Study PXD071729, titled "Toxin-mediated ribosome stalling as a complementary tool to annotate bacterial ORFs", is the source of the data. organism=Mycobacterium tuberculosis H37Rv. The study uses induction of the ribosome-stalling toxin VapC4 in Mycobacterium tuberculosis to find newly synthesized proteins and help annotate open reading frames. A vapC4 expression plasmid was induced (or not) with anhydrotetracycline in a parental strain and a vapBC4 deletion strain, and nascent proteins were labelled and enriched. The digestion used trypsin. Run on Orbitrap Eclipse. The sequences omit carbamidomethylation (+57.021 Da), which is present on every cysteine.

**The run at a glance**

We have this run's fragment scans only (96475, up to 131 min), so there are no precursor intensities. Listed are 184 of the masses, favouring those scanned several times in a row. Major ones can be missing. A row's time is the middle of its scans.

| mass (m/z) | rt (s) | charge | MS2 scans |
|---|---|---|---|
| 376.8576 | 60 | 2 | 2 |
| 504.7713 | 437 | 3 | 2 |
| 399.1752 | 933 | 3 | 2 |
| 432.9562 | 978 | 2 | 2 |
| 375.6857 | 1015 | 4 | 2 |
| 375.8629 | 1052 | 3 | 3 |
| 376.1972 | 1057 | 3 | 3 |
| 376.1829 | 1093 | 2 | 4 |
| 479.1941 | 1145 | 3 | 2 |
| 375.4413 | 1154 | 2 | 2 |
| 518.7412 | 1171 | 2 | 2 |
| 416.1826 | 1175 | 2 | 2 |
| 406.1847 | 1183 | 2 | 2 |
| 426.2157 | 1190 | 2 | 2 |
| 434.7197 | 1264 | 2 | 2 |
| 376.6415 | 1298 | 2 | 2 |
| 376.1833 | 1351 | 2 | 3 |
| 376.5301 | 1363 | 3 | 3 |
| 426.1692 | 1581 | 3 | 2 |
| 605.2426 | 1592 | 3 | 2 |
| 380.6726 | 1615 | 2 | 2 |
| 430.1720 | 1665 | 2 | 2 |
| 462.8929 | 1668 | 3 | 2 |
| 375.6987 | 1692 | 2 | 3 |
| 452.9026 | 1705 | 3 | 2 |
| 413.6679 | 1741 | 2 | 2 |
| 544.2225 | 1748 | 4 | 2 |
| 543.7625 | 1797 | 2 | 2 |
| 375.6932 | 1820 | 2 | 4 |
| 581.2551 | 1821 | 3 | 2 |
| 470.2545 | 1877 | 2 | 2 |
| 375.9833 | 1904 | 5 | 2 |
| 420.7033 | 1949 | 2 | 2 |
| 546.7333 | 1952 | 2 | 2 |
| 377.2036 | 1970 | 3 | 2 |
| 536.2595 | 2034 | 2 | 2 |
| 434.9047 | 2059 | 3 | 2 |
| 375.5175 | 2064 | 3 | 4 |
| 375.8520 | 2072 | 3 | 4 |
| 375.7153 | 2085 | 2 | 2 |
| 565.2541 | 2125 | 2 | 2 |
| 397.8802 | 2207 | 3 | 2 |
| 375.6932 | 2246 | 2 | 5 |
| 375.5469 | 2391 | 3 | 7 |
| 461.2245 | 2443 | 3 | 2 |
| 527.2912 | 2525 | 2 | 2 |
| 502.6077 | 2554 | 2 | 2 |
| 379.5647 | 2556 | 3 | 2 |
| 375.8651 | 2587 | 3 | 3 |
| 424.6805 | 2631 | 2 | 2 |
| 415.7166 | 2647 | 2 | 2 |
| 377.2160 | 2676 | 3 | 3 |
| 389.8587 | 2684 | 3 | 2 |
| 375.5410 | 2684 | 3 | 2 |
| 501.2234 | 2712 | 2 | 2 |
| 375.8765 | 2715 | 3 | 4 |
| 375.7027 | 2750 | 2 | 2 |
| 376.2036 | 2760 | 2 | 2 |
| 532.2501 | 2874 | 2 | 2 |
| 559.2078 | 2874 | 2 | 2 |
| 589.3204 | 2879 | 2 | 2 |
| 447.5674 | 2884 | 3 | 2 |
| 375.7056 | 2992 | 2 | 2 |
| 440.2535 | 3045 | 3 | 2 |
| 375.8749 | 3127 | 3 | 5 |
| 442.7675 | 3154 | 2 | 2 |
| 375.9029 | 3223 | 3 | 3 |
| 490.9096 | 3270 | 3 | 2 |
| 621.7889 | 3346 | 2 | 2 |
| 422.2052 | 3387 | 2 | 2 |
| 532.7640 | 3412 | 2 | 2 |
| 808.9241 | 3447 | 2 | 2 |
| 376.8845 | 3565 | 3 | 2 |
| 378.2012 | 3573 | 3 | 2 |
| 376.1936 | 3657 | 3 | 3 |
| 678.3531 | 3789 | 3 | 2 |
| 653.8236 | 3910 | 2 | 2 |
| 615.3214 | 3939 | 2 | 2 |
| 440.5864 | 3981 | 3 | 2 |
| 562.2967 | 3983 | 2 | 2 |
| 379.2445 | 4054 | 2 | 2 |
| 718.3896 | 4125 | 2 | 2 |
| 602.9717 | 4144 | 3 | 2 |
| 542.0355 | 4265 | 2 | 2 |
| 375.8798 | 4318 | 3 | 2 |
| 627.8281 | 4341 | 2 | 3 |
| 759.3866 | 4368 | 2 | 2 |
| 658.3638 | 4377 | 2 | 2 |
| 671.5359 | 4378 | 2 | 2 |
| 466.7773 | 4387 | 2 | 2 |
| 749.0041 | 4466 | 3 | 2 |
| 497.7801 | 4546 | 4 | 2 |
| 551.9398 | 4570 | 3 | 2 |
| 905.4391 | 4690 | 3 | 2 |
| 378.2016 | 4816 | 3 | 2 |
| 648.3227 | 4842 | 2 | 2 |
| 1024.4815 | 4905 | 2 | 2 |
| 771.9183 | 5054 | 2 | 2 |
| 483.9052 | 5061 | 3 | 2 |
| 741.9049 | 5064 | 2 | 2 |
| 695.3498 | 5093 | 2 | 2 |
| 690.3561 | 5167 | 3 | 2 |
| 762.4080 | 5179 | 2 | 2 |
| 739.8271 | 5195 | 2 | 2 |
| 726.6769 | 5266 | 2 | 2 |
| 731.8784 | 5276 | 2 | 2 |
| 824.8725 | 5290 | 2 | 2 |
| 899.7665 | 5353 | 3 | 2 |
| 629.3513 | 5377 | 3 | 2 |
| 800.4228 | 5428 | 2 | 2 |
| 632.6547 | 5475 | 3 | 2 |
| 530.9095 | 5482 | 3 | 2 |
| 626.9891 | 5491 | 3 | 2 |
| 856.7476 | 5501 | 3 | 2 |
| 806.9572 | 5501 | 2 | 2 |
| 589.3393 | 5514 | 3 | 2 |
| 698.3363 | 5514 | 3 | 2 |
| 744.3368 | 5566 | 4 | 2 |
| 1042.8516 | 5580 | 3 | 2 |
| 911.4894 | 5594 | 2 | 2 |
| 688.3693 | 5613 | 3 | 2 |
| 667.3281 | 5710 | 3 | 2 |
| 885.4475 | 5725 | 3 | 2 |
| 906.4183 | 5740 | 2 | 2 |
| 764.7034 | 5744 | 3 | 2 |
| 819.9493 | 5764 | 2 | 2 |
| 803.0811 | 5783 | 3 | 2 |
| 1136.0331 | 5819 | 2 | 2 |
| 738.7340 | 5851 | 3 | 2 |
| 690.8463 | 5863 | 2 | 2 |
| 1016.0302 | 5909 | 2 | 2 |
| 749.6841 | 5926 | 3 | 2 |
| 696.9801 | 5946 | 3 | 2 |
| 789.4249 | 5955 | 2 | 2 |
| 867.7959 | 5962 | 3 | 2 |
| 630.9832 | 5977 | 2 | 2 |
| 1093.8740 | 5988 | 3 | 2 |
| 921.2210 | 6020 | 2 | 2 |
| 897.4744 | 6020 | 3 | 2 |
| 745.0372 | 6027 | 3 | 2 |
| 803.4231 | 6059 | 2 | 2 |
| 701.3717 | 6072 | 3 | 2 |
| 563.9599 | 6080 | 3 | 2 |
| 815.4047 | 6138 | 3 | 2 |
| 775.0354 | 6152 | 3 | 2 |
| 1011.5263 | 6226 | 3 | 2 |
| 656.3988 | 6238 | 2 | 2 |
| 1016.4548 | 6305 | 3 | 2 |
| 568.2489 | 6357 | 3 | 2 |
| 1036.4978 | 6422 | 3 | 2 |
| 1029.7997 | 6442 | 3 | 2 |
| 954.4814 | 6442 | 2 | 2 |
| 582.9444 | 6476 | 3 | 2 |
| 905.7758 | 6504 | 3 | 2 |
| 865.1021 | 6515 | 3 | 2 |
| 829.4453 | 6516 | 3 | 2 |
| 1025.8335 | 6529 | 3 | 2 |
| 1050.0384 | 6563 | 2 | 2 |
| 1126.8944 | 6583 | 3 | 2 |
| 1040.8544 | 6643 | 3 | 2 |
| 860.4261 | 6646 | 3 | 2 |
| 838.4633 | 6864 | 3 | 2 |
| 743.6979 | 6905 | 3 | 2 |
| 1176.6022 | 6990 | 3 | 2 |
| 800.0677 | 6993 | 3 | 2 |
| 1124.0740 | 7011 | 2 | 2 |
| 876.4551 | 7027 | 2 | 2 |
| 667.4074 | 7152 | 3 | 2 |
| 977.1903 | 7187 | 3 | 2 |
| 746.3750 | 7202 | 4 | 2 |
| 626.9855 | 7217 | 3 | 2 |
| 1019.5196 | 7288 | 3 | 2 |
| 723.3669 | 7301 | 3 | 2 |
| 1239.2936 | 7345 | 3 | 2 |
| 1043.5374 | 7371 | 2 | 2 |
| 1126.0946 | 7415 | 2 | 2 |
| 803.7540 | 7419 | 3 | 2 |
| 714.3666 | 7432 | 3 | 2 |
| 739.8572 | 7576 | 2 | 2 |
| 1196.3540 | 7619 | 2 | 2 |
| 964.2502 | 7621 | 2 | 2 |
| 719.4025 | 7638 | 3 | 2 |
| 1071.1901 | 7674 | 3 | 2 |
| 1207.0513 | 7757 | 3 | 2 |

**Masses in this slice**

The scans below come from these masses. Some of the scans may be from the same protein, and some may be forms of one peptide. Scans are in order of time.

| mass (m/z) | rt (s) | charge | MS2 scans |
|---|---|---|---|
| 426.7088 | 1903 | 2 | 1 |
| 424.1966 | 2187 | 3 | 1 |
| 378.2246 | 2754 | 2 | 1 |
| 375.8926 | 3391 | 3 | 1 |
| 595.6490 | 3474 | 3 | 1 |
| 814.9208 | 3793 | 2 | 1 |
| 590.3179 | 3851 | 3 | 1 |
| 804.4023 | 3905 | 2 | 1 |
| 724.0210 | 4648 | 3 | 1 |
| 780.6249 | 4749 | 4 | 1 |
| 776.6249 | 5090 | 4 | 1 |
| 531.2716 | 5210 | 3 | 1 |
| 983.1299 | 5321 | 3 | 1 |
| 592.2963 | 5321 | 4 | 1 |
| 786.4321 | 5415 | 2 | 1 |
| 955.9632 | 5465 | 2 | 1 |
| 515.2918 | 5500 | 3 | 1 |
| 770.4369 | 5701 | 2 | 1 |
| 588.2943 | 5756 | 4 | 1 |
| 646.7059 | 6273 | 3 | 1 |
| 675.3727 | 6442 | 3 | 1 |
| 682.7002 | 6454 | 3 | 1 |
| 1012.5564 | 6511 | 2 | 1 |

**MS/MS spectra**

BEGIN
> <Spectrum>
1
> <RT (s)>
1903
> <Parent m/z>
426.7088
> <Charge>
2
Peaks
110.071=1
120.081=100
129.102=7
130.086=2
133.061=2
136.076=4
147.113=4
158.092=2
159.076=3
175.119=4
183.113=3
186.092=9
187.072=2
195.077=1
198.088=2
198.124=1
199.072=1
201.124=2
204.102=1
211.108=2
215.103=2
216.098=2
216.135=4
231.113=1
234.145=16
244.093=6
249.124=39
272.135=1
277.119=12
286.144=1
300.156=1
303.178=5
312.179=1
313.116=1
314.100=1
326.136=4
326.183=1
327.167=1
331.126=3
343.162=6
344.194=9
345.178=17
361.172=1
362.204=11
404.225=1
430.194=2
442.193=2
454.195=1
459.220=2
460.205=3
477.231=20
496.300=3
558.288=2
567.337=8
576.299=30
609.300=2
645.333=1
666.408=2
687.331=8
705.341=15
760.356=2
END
Suggested sequence: FEVDQSK
Reliability: high, 99%
Other candidates: none close
Peaks accounted for:
120.081 → F immonium
249.124 → a2
576.299 → y5
477.231 → y4
345.178 → y3-NH3
234.145 → y2
705.341 → y6
277.119 → b2
362.204 → y3
344.194 → y3-H2O
687.331 → y6-H2O
129.102 → y1-H2O
343.162 → internal VDQ
244.093 → internal DQ
216.135 → y2-H2O
147.113 → y1
460.205 → y4-NH3
331.126 → internal DQS
215.103 → internal VD
430.194 → internal VDQS
558.288 → y5-H2O
216.098 → internal QS
130.086 → y1-NH3
198.088 → internal QS-H2O
459.220 → y4-H2O
313.116 → internal DQS-H2O

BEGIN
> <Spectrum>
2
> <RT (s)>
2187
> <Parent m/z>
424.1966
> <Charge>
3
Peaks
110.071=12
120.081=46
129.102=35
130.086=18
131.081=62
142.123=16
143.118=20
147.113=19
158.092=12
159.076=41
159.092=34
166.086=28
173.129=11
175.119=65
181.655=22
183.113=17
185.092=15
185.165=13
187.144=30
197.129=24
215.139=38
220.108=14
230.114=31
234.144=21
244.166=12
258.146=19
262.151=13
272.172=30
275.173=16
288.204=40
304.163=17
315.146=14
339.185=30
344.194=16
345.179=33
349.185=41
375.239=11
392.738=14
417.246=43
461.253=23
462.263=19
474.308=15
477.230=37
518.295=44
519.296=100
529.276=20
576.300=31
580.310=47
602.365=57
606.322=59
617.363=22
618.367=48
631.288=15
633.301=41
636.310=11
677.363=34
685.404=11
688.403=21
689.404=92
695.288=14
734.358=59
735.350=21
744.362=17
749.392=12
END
Against scan 1, this peptide measures about 418.16 Da heavier. Recurring here: scan 1's y1, y2, y4 and y5. Shifted by that mass: that scan's b2 to 695.288 (b5 here).
Suggested sequence: DM(ox)RFEVDQSK
Reliability: medium, 75%
Other candidates: other - very low, 25%
Peaks accounted for:
120.081 → F immonium
477.230 → y4
129.102 → y1-H2O
345.179 → y3-NH3
576.300 → y5
230.114 → y4-H2O++
234.144 → y2
147.113 → y1
130.086 → y1-NH3
344.194 → y3-H2O
631.288 → b5-CH4SO
695.288 → b5
Likely co-fragmented peptide: SAAVTEIR/2 at m/z 423.74, with b2 159.076, y1 175.119, y2 288.204, y3 417.246, y4 518.295, y5 617.363, y6 688.403

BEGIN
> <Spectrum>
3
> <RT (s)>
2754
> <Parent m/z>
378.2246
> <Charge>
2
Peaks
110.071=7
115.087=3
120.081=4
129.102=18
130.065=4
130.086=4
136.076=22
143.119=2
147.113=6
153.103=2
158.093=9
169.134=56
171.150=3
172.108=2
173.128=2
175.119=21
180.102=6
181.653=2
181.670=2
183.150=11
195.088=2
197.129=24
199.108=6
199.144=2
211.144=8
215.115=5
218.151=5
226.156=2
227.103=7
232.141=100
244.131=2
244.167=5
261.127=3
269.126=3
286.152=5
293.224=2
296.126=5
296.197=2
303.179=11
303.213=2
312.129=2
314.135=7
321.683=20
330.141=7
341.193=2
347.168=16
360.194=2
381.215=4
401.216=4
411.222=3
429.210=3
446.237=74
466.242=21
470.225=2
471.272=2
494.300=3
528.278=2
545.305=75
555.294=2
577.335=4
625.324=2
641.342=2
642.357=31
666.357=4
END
Suggested sequence: LPVVDGR
Reliability: high, 99%
Other candidates: none close
Peaks accounted for:
232.141 → y2
545.305 → y5
446.237 → y4
169.134 → internal PV-CO
642.357 → y6
197.129 → internal PV
175.119 → y1
321.683 → y6++
347.168 → y3
183.150 → a2
158.093 → y1-NH3
211.144 → b2
330.141 → y3-NH3
215.115 → y2-NH3
411.222 → internal PVVD
171.150 → internal VV-CO
429.210 → y4-NH3
528.278 → y5-NH3
199.144 → internal VV
296.197 → internal PVV

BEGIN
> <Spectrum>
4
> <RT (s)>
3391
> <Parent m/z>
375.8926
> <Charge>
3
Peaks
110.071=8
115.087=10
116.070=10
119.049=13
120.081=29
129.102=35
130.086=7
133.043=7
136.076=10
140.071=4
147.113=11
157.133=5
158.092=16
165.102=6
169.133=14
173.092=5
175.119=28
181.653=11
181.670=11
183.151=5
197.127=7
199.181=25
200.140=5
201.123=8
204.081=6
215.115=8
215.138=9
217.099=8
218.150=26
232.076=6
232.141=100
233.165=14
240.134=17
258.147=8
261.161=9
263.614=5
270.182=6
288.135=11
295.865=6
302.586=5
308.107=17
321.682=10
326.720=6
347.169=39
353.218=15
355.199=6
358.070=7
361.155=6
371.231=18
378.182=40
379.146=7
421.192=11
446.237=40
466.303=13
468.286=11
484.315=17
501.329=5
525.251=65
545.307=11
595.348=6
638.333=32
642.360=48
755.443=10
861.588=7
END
Compared with scan 3, the neutral mass is about 370.22 Da heavier. Shared peaks include scan 3's y1, y2, y3, y4, y5, y6 and y6++.
Suggested sequence: IEKLPVVDGR
Reliability: high, 99%
Other candidates: none close
Peaks accounted for:
232.141 → y2
642.360 → y6
446.237 → y4
347.169 → y3
175.119 → y1
371.231 → b3
484.315 → b4
158.092 → y1-NH3
353.218 → b3-H2O
466.303 → b4-H2O
468.286 → internal EKLP
545.307 → y5
755.443 → y7
321.682 → y6++
215.138 → a2
215.115 → y2-NH3

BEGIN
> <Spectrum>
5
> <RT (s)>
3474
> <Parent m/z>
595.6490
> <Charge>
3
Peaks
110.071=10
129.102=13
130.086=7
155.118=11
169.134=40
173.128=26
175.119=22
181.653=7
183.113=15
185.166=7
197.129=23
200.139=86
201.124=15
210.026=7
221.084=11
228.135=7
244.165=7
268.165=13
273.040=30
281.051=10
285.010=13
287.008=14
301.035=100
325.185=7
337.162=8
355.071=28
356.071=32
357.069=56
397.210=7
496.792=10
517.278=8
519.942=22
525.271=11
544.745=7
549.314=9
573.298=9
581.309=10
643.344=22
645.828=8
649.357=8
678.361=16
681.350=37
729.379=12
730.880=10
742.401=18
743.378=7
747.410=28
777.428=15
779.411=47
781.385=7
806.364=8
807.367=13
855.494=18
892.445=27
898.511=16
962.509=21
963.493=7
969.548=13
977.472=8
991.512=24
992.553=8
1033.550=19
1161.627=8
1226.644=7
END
Suggested sequence: NLPVAEQAGQVEM(ox)VKR
Reliability: high, 99%
Other candidates: none close
Peaks accounted for:
200.139 → a2
779.411 → y14++
681.350 → y12++
747.410 → y14-CH4SO++
175.119 → y1
519.942 → y14+++
962.509 → y8
1033.550 → y9
678.361 → y5
898.511 → y8-CH4SO
777.428 → y6
268.165 → internal PVA
969.548 → y9-CH4SO
525.271 → internal PVAEQ
730.880 → y13++
581.309 → y10++
549.314 → y4
645.828 → y11++
517.278 → y9++
228.135 → b2
325.185 → b3
1226.644 → y11-CH4SO
397.210 → internal PVAE
Likely co-fragmented peptide: AQHLVPELER/2 at m/z 596.33, with b3 337.162, y5 643.344, y7 855.494, y8 992.553

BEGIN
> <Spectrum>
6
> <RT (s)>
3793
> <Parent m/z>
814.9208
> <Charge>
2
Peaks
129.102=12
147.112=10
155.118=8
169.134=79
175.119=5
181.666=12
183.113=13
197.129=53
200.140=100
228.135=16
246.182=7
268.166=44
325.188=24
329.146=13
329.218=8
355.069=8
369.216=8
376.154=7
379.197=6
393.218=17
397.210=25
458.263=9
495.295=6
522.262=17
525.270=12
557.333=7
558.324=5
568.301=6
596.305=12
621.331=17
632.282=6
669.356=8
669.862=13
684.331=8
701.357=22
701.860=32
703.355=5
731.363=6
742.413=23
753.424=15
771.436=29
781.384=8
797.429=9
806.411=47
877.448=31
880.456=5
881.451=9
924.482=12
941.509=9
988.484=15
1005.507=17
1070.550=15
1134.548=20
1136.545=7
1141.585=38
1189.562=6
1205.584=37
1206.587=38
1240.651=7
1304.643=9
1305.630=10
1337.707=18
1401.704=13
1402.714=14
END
Relative to scan 5, this peptide measures about 156.10 Da lighter. Recurring here: that scan's b2 and b3. Shifted by that mass: scan 5's y4 to 393.218 (y3 here), y5 to 522.262 (y4 here), y6 to 621.331 (y5 here), y8 to 806.411 (y7 here), y9 to 877.448 (y8 here).
Suggested sequence: NLPVAEQAGQVEM(ox)VK
Reliability: high, 99%
Other candidates: none close
Peaks accounted for:
200.140 → a2
806.411 → y7
268.166 → internal PVA
1206.587 → y11 13C
1141.585 → y11-CH4SO
1205.584 → y11
701.860 → y13++ 13C
877.448 → y8
397.210 → internal PVAE
325.188 → b3
742.413 → y7-CH4SO
701.357 → y13++
1134.548 → y10
1337.707 → y13-CH4SO
522.262 → y4
393.218 → y3
1005.507 → y9
621.331 → y5
228.135 → b2
988.484 → y9-NH3
1070.550 → y10-CH4SO
1402.714 → y13 13C
329.146 → internal AEQ
669.862 → y13-CH4SO++ 13C
1401.704 → y13
525.270 → internal PVAEQ
596.305 → internal PVAEQA
129.102 → y1-H2O
147.112 → y1
458.263 → y4-CH4SO
941.509 → y9-CH4SO
1304.643 → y12
329.218 → y3-CH4SO
669.356 → y13-CH4SO++
1240.651 → y12-CH4SO
376.154 → internal VEM(ox)
557.333 → y5-CH4SO
246.182 → y2
495.295 → b5
880.456 → b9

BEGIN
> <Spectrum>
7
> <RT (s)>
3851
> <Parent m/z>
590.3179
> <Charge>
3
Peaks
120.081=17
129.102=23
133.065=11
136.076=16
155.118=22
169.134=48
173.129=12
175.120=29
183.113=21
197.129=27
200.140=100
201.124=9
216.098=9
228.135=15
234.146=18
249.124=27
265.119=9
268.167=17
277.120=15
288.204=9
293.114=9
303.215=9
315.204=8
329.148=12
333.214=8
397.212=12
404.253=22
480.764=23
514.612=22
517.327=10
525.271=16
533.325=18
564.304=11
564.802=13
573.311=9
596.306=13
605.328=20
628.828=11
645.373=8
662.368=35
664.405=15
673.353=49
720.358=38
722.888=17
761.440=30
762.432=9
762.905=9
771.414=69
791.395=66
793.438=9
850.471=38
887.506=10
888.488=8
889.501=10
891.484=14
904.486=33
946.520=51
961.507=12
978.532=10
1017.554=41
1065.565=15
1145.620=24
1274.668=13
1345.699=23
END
Against scan 5, this peptide measures about 15.99 Da lighter. Shared peaks include that scan's b2 and y1. Shifted by that mass: that scan's y4 to 533.325, y5 to 662.368, y6 to 761.440, y8 to 946.520, y9 to 1017.554.
Suggested sequence: NLPVAEQAGQVEMVKR
Reliability: high, 99%
Other candidates: none close
Peaks accounted for:
200.140 → a2
771.414 → y14++
946.520 → y8
673.353 → y12++
169.134 → internal PV-CO
1017.554 → y9
662.368 → y5
761.440 → y6
175.120 → y1
197.129 → internal PV
1145.620 → y10
1345.699 → y12
514.612 → y14+++
533.325 → y4
268.167 → internal PVA
722.888 → y13++
525.271 → internal PVAEQ
228.135 → b2
564.802 → y10-NH3++
1274.668 → y11
596.306 → internal PVAEQA
397.212 → internal PVAE
329.148 → internal AEQ
564.304 → y10-H2O++
628.828 → y11-H2O++
889.501 → y7
303.215 → y2
762.905 → y14-NH3++
573.311 → y10++
Likely co-fragmented peptide: LSQGEFIAVSK/2 at m/z 589.83, with b2 201.124, y2 234.146, y3 333.214, y4 404.253, y6 664.405, y8 850.471, y9 978.532, y10 1065.565

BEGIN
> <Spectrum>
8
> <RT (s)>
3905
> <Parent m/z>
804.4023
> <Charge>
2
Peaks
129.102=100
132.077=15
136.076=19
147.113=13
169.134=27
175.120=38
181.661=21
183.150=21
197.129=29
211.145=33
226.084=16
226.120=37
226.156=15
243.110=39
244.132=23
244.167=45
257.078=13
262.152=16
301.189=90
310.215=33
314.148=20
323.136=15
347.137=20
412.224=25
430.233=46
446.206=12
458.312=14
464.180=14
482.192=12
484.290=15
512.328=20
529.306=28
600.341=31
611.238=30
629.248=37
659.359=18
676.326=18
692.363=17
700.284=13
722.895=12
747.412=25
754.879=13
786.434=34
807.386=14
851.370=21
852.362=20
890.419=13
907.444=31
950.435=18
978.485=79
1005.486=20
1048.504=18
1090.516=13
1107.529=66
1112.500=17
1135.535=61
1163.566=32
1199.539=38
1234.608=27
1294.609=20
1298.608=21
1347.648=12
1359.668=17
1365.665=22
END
Suggested sequence: VPLVSSAM(ox)DTVTESR
Reliability: high, 99%
Other candidates: none close
Peaks accounted for:
1135.535 → y11-CH4SO
175.120 → y1
1199.539 → y11
310.215 → b3
197.129 → b2
1234.608 → y12-CH4SO
169.134 → a2
1298.608 → y12
1048.504 → y10-CH4SO
692.363 → y6
1112.500 → y10
262.152 → y2
807.386 → y7
754.879 → y14++

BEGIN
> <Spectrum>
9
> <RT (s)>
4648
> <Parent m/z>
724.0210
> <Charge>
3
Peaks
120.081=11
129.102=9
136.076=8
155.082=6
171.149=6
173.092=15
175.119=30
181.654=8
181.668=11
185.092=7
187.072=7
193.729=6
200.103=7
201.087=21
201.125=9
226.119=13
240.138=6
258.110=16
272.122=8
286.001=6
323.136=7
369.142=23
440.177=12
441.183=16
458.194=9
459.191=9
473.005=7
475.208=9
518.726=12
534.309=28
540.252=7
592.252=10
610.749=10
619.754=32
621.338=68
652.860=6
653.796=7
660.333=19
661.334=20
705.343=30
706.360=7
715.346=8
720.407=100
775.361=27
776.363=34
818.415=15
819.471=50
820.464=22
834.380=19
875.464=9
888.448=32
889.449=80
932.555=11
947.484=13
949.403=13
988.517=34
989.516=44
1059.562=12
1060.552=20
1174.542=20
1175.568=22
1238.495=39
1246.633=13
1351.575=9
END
Suggested sequence: SRGM(ox)SGLEDSSDLVVSPYVR
Reliability: high, 99%
Other candidates: none close
Peaks accounted for:
720.407 → y6
621.338 → y5
819.471 → y7
1238.495 → b12
619.754 → b12++
175.119 → y1
705.343 → b7
534.309 → y4
775.361 → b15++
660.333 → y12-NH3++
834.380 → b8
818.415 → y15++
949.403 → b9
518.726 → b10++
932.555 → y8
592.252 → b6
610.749 → b12-H2O++
1351.575 → b13
475.208 → b9++
136.076 → Y immonium
185.092 → internal SP

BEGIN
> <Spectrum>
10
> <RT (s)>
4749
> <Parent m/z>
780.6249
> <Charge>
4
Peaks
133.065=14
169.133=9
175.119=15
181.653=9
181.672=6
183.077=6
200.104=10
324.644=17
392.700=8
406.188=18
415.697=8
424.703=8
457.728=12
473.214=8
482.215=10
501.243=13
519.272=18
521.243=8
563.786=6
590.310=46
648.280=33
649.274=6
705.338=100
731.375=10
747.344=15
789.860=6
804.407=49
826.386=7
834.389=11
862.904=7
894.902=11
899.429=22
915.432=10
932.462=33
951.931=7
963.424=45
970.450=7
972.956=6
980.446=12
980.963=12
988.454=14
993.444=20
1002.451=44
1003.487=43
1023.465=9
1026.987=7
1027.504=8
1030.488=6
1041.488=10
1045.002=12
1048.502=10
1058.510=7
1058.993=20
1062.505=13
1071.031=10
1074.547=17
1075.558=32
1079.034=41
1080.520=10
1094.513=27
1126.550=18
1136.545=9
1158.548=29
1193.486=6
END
Suggested sequence: RSEAGM(ox)VTDPVTCRPDNTLAQVDALCAR
Reliability: high, 99%
Other candidates: none close
Peaks accounted for:
705.338 → y6
804.407 → y7
590.310 → y5
963.424 → b9
1002.451 → b18++
1079.034 → y19++
932.462 → y8
648.280 → b6
1158.548 → b21++
1094.513 → b20++
899.429 → b9-CH4SO
993.444 → b18-H2O++
1058.993 → b19++
519.272 → y4
406.188 → y3
324.644 → b6++
747.344 → b7
175.119 → y1
988.454 → y27+++
501.243 → b5
457.728 → y8-H2O++
980.963 → y17++
894.902 → b16++
915.432 → y8-NH3
200.104 → internal AQ
482.215 → b9++
1136.545 → y20++
473.214 → b9-H2O++
424.703 → b8++
415.697 → b8-H2O++
951.931 → b17++

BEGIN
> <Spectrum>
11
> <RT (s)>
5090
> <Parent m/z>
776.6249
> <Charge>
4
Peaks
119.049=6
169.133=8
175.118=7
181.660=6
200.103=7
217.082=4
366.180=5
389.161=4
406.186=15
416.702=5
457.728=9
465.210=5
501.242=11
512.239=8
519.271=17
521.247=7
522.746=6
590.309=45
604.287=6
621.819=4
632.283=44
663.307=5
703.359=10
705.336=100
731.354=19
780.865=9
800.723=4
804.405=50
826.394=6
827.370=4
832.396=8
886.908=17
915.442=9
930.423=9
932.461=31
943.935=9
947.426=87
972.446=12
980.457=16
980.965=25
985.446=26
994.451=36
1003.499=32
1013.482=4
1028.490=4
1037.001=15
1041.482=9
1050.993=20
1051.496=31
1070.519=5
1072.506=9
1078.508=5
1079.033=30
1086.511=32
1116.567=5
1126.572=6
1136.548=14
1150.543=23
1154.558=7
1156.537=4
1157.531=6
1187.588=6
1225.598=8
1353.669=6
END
Compared with scan 10, this peptide measures about 16.00 Da lighter. Recurring here: scan 10's y4, y5, y6, y7, y8, y17++, y19++ and y20++. Moved by the same mass, divided by the ion's charge: that scan's b6 to 632.283, b7 to 731.354, b8++ to 416.702, b9 to 947.426, b16++ to 886.908.
Suggested sequence: RSEAGMVTDPVTCRPDNTLAQVDALCAR
Reliability: high, 99%
Other candidates: none close
Peaks accounted for:
705.336 → y6
947.426 → b9
804.405 → y7
590.309 → y5
632.283 → b6
994.451 → b18++
1086.511 → b20++
1003.499 → y9
1051.496 → b19++ 13C
932.461 → y8
1079.033 → y19++
985.446 → b18-H2O++
980.965 → y17++
1150.543 → b21++
1050.993 → b19++
731.354 → b7
519.271 → y4
886.908 → b16++
406.186 → y3
1136.548 → y20++
972.446 → y17-NH3++
501.242 → b5
703.359 → a7
780.865 → b14++
915.442 → y8-NH3
457.728 → y8-H2O++
943.935 → b17++
832.396 → b8
200.103 → internal AQ
175.118 → y1
522.746 → b10++
604.287 → a6
663.307 → b18+++
366.180 → b7++
465.210 → b9-H2O++
416.702 → b8++
1070.519 → y19-NH3++
389.161 → y3-NH3
217.082 → internal SE

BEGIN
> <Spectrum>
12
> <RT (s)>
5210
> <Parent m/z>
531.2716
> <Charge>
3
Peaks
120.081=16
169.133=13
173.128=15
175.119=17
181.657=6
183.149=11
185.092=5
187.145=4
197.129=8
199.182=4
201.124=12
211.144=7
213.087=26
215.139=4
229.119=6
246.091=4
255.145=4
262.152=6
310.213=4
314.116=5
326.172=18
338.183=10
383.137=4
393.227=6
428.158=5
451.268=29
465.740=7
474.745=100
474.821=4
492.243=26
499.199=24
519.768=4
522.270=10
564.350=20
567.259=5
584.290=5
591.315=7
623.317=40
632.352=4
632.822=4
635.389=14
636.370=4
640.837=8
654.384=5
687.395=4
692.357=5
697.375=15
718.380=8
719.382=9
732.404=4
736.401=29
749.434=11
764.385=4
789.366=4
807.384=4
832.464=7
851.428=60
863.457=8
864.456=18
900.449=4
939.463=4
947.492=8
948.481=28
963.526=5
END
Relative to scan 8, the neutral mass is about 16.00 Da lighter. Shared peaks include scan 8's b2, b3, y1, y2, y6 and y7.
Suggested sequence: VPLVSSAMDTVTESR
Reliability: fairly high, 90%
Other candidates: none close
Peaks accounted for:
492.243 → y4
175.119 → y1
169.133 → a2
197.129 → b2
591.315 → y5
262.152 → y2
692.357 → y6
654.384 → b7
636.370 → b7-H2O
807.384 → y7
900.449 → b9
310.213 → b3
Likely co-fragmented peptide: LPDITEFAR/2 at m/z 531.29, with b2 211.144, b3 326.172, y3 393.227, y4 522.270, y5 623.317, y6 736.401, y7 851.428, y8 948.481

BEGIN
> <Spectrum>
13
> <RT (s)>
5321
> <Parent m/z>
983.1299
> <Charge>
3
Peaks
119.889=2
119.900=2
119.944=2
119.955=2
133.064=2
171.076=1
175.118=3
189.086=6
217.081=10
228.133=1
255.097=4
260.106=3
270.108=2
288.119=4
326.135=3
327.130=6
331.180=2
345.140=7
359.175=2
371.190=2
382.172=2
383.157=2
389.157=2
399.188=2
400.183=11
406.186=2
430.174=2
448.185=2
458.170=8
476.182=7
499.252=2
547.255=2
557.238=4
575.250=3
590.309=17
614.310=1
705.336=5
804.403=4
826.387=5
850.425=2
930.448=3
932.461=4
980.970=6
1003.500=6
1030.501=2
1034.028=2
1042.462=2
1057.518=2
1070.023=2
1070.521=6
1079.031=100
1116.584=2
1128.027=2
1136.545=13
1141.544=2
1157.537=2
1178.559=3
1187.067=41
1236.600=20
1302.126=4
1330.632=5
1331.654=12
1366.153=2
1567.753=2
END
Against scan 11, the neutral mass is about 156.10 Da lighter. Shared peaks include that scan's y5, y6, y7, y8, y9, y17++, y19++ and y20++. Moved by the same mass: scan 11's b5 to 345.140 (b4 here), b6 to 476.182 (b5 here), b7 to 575.250 (b6 here).
Suggested sequence: SEAGMVTDPVTCRPDNTLAQVDALCAR
Reliability: high, 99%
Other candidates: none close
Peaks accounted for:
1079.031 → y19++
1187.067 → y21++
1236.600 → y22++
590.309 → y5
1136.545 → y20++
217.081 → b2
458.170 → b5-H2O
476.182 → b5
345.140 → b4
189.086 → a2
980.970 → y17++
327.130 → b4-H2O
1003.500 → y9
1070.521 → y19-NH3++
1330.632 → y24++
705.336 → y6
932.461 → y8
804.403 → y7
557.238 → b6-H2O
1302.126 → y23++
288.119 → b3
575.250 → b6
1178.559 → y21-NH3++
930.448 → y16++
260.106 → internal AGM
175.118 → y1
1366.153 → y25++
359.175 → internal AGMV
547.255 → a6
1116.584 → y10
850.425 → y15++
448.185 → a5
389.157 → y3-NH3
1128.027 → y20-NH3++
270.108 → b3-H2O
1070.023 → y19-H2O++
1030.501 → y18++
406.186 → y3
614.310 → internal PVTCR
228.133 → internal QV

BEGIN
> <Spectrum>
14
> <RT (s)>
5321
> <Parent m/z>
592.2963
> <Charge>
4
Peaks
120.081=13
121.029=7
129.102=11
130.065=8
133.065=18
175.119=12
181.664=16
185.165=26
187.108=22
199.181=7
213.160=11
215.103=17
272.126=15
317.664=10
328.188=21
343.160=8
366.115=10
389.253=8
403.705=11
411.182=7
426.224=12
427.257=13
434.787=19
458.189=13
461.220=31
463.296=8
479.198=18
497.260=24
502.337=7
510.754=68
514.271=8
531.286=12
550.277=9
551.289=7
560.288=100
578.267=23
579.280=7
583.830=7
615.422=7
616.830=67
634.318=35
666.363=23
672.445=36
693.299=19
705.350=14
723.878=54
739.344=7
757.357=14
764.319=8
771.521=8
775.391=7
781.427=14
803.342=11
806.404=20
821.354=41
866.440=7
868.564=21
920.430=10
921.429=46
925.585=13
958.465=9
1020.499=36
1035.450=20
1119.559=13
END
Suggested sequence: AM(ox)M(ox)LVDAGVDVLVVDTAHAHNR
Reliability: high, 99%
Other candidates: none close
Peaks accounted for:
560.288 → y10++
510.754 → y9++
616.830 → y11++
723.878 → y13++
921.429 → y8
821.354 → b8
1020.499 → y9
634.318 → y5
461.220 → y8++
185.165 → internal LV-CO
497.260 → y4
578.267 → b5
666.363 → y12++
187.108 → internal VD-CO
328.188 → internal LVD
806.404 → y7
1035.450 → b10
693.299 → b6
479.198 → b4
215.103 → internal VD
272.126 → internal GVD
757.357 → b8-CH4SO
705.350 → y6
427.257 → internal VDVL
1119.559 → y10
426.224 → y3
175.119 → y1
403.705 → y7++
803.342 → b8-H2O
213.160 → internal LV
317.664 → y5++
366.115 → b3
920.430 → b9
550.277 → a5
514.271 → b5-CH4SO
343.160 → internal VDAG
551.289 → y10-H2O++

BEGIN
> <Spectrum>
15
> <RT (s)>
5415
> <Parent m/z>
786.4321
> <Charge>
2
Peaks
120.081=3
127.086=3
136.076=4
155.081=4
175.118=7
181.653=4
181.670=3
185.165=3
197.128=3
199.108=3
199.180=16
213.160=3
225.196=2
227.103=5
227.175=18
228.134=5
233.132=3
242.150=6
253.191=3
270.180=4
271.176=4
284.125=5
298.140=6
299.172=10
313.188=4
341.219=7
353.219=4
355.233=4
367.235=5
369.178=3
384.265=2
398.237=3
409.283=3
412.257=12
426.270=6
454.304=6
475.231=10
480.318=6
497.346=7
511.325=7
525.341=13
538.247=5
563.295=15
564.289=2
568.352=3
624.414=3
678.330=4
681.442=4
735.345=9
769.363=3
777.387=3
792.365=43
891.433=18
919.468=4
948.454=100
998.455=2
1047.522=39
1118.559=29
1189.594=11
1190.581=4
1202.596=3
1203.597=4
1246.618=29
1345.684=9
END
Suggested sequence: LLVGAAVGVGGDAW(diox)VR
Reliability: fairly high, 85%
Other candidates: other - very low, 15%
Peaks accounted for:
948.454 → y9
792.365 → y7
1047.522 → y10
1246.618 → y13
1118.559 → y11
891.433 → y8
227.175 → b2
199.180 → a2
563.295 → y4
525.341 → b6
1189.594 → y12
475.231 → y3-NH3
299.172 → internal VGAA
1345.684 → y14
735.345 → y6
497.346 → a6
341.219 → internal LVGA
175.118 → y1
454.304 → b5
242.150 → internal AAV
228.134 → internal VGA
313.188 → internal VGVG
678.330 → y5
270.180 → internal LVG
185.165 → internal LV-CO
624.414 → b7
213.160 → internal LV

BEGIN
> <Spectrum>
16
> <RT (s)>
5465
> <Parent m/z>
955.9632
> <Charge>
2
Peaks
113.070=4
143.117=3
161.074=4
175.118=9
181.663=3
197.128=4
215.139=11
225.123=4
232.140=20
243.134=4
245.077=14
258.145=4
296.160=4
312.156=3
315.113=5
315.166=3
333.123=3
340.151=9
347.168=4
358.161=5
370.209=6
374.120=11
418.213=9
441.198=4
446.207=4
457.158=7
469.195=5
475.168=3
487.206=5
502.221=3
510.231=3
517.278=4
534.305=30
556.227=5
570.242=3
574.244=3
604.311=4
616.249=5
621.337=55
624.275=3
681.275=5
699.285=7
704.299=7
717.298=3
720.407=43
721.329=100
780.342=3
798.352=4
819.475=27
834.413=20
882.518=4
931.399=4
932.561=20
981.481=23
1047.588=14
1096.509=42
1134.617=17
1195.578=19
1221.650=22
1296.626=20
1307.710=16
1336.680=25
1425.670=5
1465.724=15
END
Compared with scan 9, the neutral mass is about 259.13 Da lighter. Shared peaks include that scan's y1, y4, y5, y6, y7 and y8. Shifted by that mass: that scan's b6 to 333.123 (b4 here), b7 to 446.207 (b5 here).
Suggested sequence: GMSGLEDSSDLVVSPYVR
Reliability: high, 99%
Other candidates: none close
Peaks accounted for:
621.337 → y5
720.407 → y6
534.305 → y4
819.475 → y7
1336.680 → y12
1221.650 → y11
932.561 → y8
1134.617 → y10
1465.724 → y13
1047.588 → y9
175.118 → y1
418.213 → a5
315.113 → b4-H2O
517.278 → y4-NH3
446.207 → b5
604.311 → y5-NH3
258.145 → internal SGL
161.074 → a2
333.123 → b4
Likely co-fragmented peptide: EIDEETVDFIPNYDGR/2 at m/z 956.43, with y2 232.140, b2 243.134, y3 347.168, b3 358.161, b4 487.206, y4 510.231, b5 616.249, y5 624.275, b6 717.298, y6 721.329, y7 834.413, y8 981.481, y9 1096.509, y10 1195.578, y11 1296.626, y12 1425.670

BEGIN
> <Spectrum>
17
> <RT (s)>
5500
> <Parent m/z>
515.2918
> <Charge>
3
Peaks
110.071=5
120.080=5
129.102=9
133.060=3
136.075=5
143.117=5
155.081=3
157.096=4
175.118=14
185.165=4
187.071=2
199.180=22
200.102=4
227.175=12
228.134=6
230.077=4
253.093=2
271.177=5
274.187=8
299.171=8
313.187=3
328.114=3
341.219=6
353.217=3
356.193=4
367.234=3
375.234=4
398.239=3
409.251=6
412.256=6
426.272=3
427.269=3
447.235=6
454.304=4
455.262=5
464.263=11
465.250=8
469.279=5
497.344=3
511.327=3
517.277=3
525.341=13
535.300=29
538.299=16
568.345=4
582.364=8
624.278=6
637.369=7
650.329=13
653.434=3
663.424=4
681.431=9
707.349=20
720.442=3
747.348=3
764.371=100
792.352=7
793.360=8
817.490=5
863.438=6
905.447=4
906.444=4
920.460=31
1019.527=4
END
Compared with scan 15, this peptide measures about 28.00 Da lighter. Recurring here: that scan's b2, b5, b6 and y1. Moved by the same mass: scan 15's y4 to 535.300, y5 to 650.329, y6 to 707.349, y7 to 764.371, y8 to 863.438.
Suggested sequence: LLVGAAVGVGGDAW(kyn)VR
Reliability: fairly high, 90%
Other candidates: none close
Peaks accounted for:
764.371 → y7
920.460 → y9
535.300 → y4
199.180 → a2
707.349 → y6
175.118 → y1
650.329 → y5
525.341 → b6
227.175 → b2
464.263 → y3
681.431 → b8
129.102 → internal VG-CO
299.171 → internal VGAA
274.187 → y2
863.438 → y8
228.134 → internal VGA
341.219 → internal LVGA
447.235 → y3-NH3
157.096 → internal VG
230.077 → internal GGD
1019.527 → y10
663.424 → b8-H2O
454.304 → b5
200.102 → internal GAA
653.434 → a8
313.187 → internal VGVG
497.344 → a6
747.348 → y7-NH3
187.071 → internal DA

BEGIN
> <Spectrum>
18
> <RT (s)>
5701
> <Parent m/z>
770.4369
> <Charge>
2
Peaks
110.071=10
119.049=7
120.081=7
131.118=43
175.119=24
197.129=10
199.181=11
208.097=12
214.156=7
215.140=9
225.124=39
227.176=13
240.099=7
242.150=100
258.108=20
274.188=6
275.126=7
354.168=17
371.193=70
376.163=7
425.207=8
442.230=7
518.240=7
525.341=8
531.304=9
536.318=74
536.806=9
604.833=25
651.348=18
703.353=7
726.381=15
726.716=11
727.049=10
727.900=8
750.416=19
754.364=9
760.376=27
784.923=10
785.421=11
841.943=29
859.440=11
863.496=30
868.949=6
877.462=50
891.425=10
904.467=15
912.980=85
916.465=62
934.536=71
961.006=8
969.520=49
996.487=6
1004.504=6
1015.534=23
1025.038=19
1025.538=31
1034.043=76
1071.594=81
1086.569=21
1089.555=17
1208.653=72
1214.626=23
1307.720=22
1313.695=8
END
Relative to scan 17, this peptide measures about 3.99 Da lighter. Shared peaks include scan 17's b2, b6, y1 and y2. Moved by the same mass: scan 17's y4 to 531.304, y6 to 703.353, y7 to 760.376, y8 to 859.440, y9 to 916.465.
Suggested sequence: LLVGAAVGVGGDAWVR
Reliability: high, 99%
Other candidates: none close
Peaks accounted for:
916.465 → y9
760.376 → y7
175.119 → y1
1015.534 → y10
1214.626 → y13
1086.569 → y11
227.176 → b2
199.181 → a2
859.440 → y8
531.304 → y4
1313.695 → y14
525.341 → b6
703.353 → y6
274.188 → y2
Likely co-fragmented peptide: LQEIAANNFVHHALVDYVVR/3 at m/z 770.08, with b2 242.150, b3 371.193, y4 536.318, y5 651.348, y6 750.416, y7 863.496, y8 934.536, y9 1071.594, y10 1208.653, y11 1307.720

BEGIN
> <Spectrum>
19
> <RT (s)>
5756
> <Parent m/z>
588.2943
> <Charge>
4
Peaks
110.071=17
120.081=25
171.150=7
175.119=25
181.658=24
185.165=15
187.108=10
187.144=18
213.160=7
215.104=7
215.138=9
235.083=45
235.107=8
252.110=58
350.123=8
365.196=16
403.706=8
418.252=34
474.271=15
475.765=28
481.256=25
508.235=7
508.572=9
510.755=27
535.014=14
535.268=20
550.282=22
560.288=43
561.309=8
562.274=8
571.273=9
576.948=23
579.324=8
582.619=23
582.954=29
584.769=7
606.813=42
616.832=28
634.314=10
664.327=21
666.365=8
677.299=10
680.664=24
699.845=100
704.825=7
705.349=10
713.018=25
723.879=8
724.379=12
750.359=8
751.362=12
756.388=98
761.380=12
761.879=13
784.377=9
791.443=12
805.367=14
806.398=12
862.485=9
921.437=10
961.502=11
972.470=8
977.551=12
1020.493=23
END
Against scan 14, the neutral mass is about 16.01 Da lighter. Shared peaks include scan 14's y7++, y8, y9, y9++, y10++, y11++, y12++ and y13++. Shifted by that mass: scan 14's b6 to 677.299.
Suggested sequence: AMM(ox)LVDAGVDVLVVDTAHAHNR
Reliability: low, 60%
Other candidates: AM(ox)MLVDAGVDVLVVDTAHAHNR - very low, 35%
Too few site-determining ions to place the modification firmly.
Fragments explained for the leading candidate:
560.288 → y10++
616.832 → y11++
510.755 → y9++
175.119 → y1
1020.493 → y9
110.071 → H immonium
805.367 → b8
806.398 → y7
724.379 → y13++ 13C
634.314 → y5
705.349 → y6
921.437 → y8
677.299 → b6
350.123 → b3
403.706 → y7++
723.879 → y13++
666.365 → y12++
562.274 → b5

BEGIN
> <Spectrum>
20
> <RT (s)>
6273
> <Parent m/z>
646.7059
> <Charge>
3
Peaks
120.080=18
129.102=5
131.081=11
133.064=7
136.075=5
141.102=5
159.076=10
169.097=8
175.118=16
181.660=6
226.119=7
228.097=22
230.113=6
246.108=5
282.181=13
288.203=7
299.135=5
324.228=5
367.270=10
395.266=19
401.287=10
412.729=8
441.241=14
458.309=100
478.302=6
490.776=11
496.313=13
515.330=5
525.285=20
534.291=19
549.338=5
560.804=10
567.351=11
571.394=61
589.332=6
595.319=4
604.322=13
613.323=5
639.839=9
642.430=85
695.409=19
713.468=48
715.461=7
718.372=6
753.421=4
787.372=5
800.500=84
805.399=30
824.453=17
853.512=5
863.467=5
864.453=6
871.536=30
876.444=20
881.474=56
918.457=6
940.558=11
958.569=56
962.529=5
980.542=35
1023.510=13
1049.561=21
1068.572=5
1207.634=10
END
Suggested sequence: APLITAQEGVSASAALGLLR
Reliability: fairly high, 90%
Other candidates: PALITAQEGVSASAALGLLR - very low, 5%
These differ by one swap of neighbours.
Fragments explained for the leading candidate:
458.309 → y4
642.430 → y6
800.500 → y8
571.394 → y5
881.474 → b9
958.569 → y10
713.468 → y7
980.542 → b10
871.536 → y9
228.097 → internal SAS-H2O
1049.561 → b11-H2O
695.409 → b7
395.266 → b4
824.453 → b8
175.118 → y1
282.181 → b3
496.313 → b5
131.081 → internal SA-CO
567.351 → b6
940.558 → y10-H2O
401.287 → y3
159.076 → internal SA
1207.634 → b13-H2O
367.270 → a4
169.097 → b2
288.203 → y2
864.453 → b9-NH3
230.113 → internal ASA
478.302 → b5-H2O
549.338 → b6-H2O
141.102 → a2
246.108 → internal SAS
962.529 → b10-H2O
863.467 → b9-H2O
324.228 → internal PLI

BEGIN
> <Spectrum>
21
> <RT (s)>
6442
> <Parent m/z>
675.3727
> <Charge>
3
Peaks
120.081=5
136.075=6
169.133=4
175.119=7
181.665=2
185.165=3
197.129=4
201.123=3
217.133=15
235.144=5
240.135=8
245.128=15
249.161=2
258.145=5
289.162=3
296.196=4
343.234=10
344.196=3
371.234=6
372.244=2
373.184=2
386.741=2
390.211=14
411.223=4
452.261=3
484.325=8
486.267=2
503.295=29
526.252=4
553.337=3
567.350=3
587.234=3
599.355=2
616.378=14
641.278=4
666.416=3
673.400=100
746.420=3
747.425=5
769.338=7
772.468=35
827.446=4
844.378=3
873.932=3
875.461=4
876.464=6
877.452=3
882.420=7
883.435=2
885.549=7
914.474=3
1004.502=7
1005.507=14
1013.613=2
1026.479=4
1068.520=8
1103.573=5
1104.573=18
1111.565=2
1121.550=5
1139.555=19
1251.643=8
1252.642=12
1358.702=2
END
Suggested sequence: ISGLPVVDDDGALVGIITNR
Reliability: high, 99%
Other candidates: none close
Peaks accounted for:
673.400 → y6
772.468 → y7
503.295 → y4
1139.555 → b12
616.378 → y5
390.211 → y3
1252.642 → b13
343.234 → a4
240.135 → b3-H2O
1068.520 → b11
885.549 → y8
175.119 → y1
371.234 → b4
1121.550 → b12-H2O
258.145 → b3
197.129 → internal PV
641.278 → internal PVVDDD
169.133 → internal PV-CO
411.223 → internal PVVD
526.252 → internal PVVDD
827.446 → y16++
296.196 → internal PVV
666.416 → b7
289.162 → y2
567.350 → b6
201.123 → b2
486.267 → y4-NH3
1111.565 → a12
599.355 → y5-NH3
1013.613 → y10
386.741 → y7++
1358.702 → y13
373.184 → y3-NH3

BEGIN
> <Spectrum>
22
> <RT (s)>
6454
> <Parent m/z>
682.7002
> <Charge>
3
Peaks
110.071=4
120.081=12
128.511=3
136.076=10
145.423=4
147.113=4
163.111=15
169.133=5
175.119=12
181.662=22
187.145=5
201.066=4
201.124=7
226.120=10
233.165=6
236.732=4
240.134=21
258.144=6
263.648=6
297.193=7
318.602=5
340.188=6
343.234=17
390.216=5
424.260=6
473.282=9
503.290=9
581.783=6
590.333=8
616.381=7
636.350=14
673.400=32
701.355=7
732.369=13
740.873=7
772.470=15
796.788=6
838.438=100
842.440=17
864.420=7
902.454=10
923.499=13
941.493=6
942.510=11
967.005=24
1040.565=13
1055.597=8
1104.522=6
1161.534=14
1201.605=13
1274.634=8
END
Compared with scan 21, this peptide measures about 21.98 Da heavier. Recurring here: scan 21's b2, b3, y1, y3, y4, y5, y6 and y7. Moved by the same mass, divided by the ion's charge: scan 21's b12 to 1161.534, b13 to 1274.634, y16++ to 838.438.
Suggested sequence: ISGLPVVDDDGALVGIITNR with a sodium ion in place of a proton (+21.982 Da) (unlocalised)
Reliability: fairly high, 90%
Other candidates: none close
Peaks accounted for:
838.438 → y16++
673.400 → y6
967.005 → y19++
240.134 → b3-H2O
772.470 → y7
1161.534 → b12
923.499 → y18++
175.119 → y1
503.290 → y4
1274.634 → b13
201.124 → b2
616.381 → y5
258.144 → b3
390.216 → y3

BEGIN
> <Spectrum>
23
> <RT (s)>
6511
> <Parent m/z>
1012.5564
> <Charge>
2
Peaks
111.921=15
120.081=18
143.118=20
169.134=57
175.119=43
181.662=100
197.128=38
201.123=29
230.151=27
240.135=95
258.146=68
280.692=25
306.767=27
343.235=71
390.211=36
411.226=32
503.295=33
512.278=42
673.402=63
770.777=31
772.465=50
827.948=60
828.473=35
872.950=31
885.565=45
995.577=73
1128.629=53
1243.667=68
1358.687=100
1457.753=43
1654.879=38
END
Same neutral mass as scan 21, in a different charge state. Shared peaks include scan 21's b3, y1, y3, y4, y6, y7, y8 and y13.
Suggested sequence: ISGLPVVDDDGALVGIITNR
Reliability: high, 99%
Other candidates: none close
Peaks accounted for:
1358.687 → y13
240.135 → b3-H2O
258.146 → b3
1243.667 → y12
673.402 → y6
169.134 → internal PV-CO
1128.629 → y11
772.465 → y7
885.565 → y8
175.119 → y1
1457.753 → y14
197.128 → internal PV
390.211 → y3
503.295 → y4
411.226 → internal PVVD
201.123 → b2
230.151 → a3

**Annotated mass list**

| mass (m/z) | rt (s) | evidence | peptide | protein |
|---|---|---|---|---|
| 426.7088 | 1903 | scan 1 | FEVDQSK | guaB |
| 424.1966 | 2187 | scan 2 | DM(ox)RFEVDQSK (uncertain) | guaB, if the peptide is right |
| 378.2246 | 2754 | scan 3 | LPVVDGR | guaB |
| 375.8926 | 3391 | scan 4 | IEKLPVVDGR | guaB |
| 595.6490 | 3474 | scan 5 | NLPVAEQAGQVEM(ox)VKR | guaB |
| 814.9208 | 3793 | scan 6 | NLPVAEQAGQVEM(ox)VK | guaB |
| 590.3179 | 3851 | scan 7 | NLPVAEQAGQVEMVKR | guaB |
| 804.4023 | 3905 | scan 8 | VPLVSSAM(ox)DTVTESR | guaB |
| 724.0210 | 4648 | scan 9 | SRGM(ox)SGLEDSSDLVVSPYVR | guaB |
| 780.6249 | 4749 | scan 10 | RSEAGM(ox)VTDPVTCRPDNTLAQVDALCAR | guaB |
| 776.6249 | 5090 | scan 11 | RSEAGMVTDPVTCRPDNTLAQVDALCAR | guaB |
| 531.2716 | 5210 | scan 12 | VPLVSSAMDTVTESR | guaB |
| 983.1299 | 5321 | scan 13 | SEAGMVTDPVTCRPDNTLAQVDALCAR | guaB |
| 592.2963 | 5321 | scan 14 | AM(ox)M(ox)LVDAGVDVLVVDTAHAHNR | guaB |
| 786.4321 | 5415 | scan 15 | LLVGAAVGVGGDAW(diox)VR | guaB |
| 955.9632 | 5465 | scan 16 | GMSGLEDSSDLVVSPYVR | guaB |
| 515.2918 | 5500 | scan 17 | LLVGAAVGVGGDAW(kyn)VR | guaB |
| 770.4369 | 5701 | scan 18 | LLVGAAVGVGGDAWVR | guaB |
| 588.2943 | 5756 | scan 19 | AMM(ox)LVDAGVDVLVVDTAHAHNR (site uncertain) | guaB |
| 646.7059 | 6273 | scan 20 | APLITAQEGVSASAALGLLR | guaB |
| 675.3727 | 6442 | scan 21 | ISGLPVVDDDGALVGIITNR | guaB |
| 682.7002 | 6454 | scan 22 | ISGLPVVDDDGALVGIITNR and a sodium ion in place of a proton (+21.982 Da), position not fixed by the fragments | guaB |
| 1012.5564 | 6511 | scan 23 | ISGLPVVDDDGALVGIITNR | guaB |

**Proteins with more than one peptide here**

- Scans 1, 3, 4, 5, 6, 7, 8, 9, 10, 11, 12, 13, 14, 15, 16, 17, 18, 19, 20, 21, 22 and 23: 14 peptides of Inosine-5'-monophosphate dehydrogenase (guaB, P9WKI7). These scans cover residues 2-21, 78-92, 109-151, 154-173, 177-183, 192-211, 215-224 and 253-290 of its 529 residues. Scan 2 may belong here too.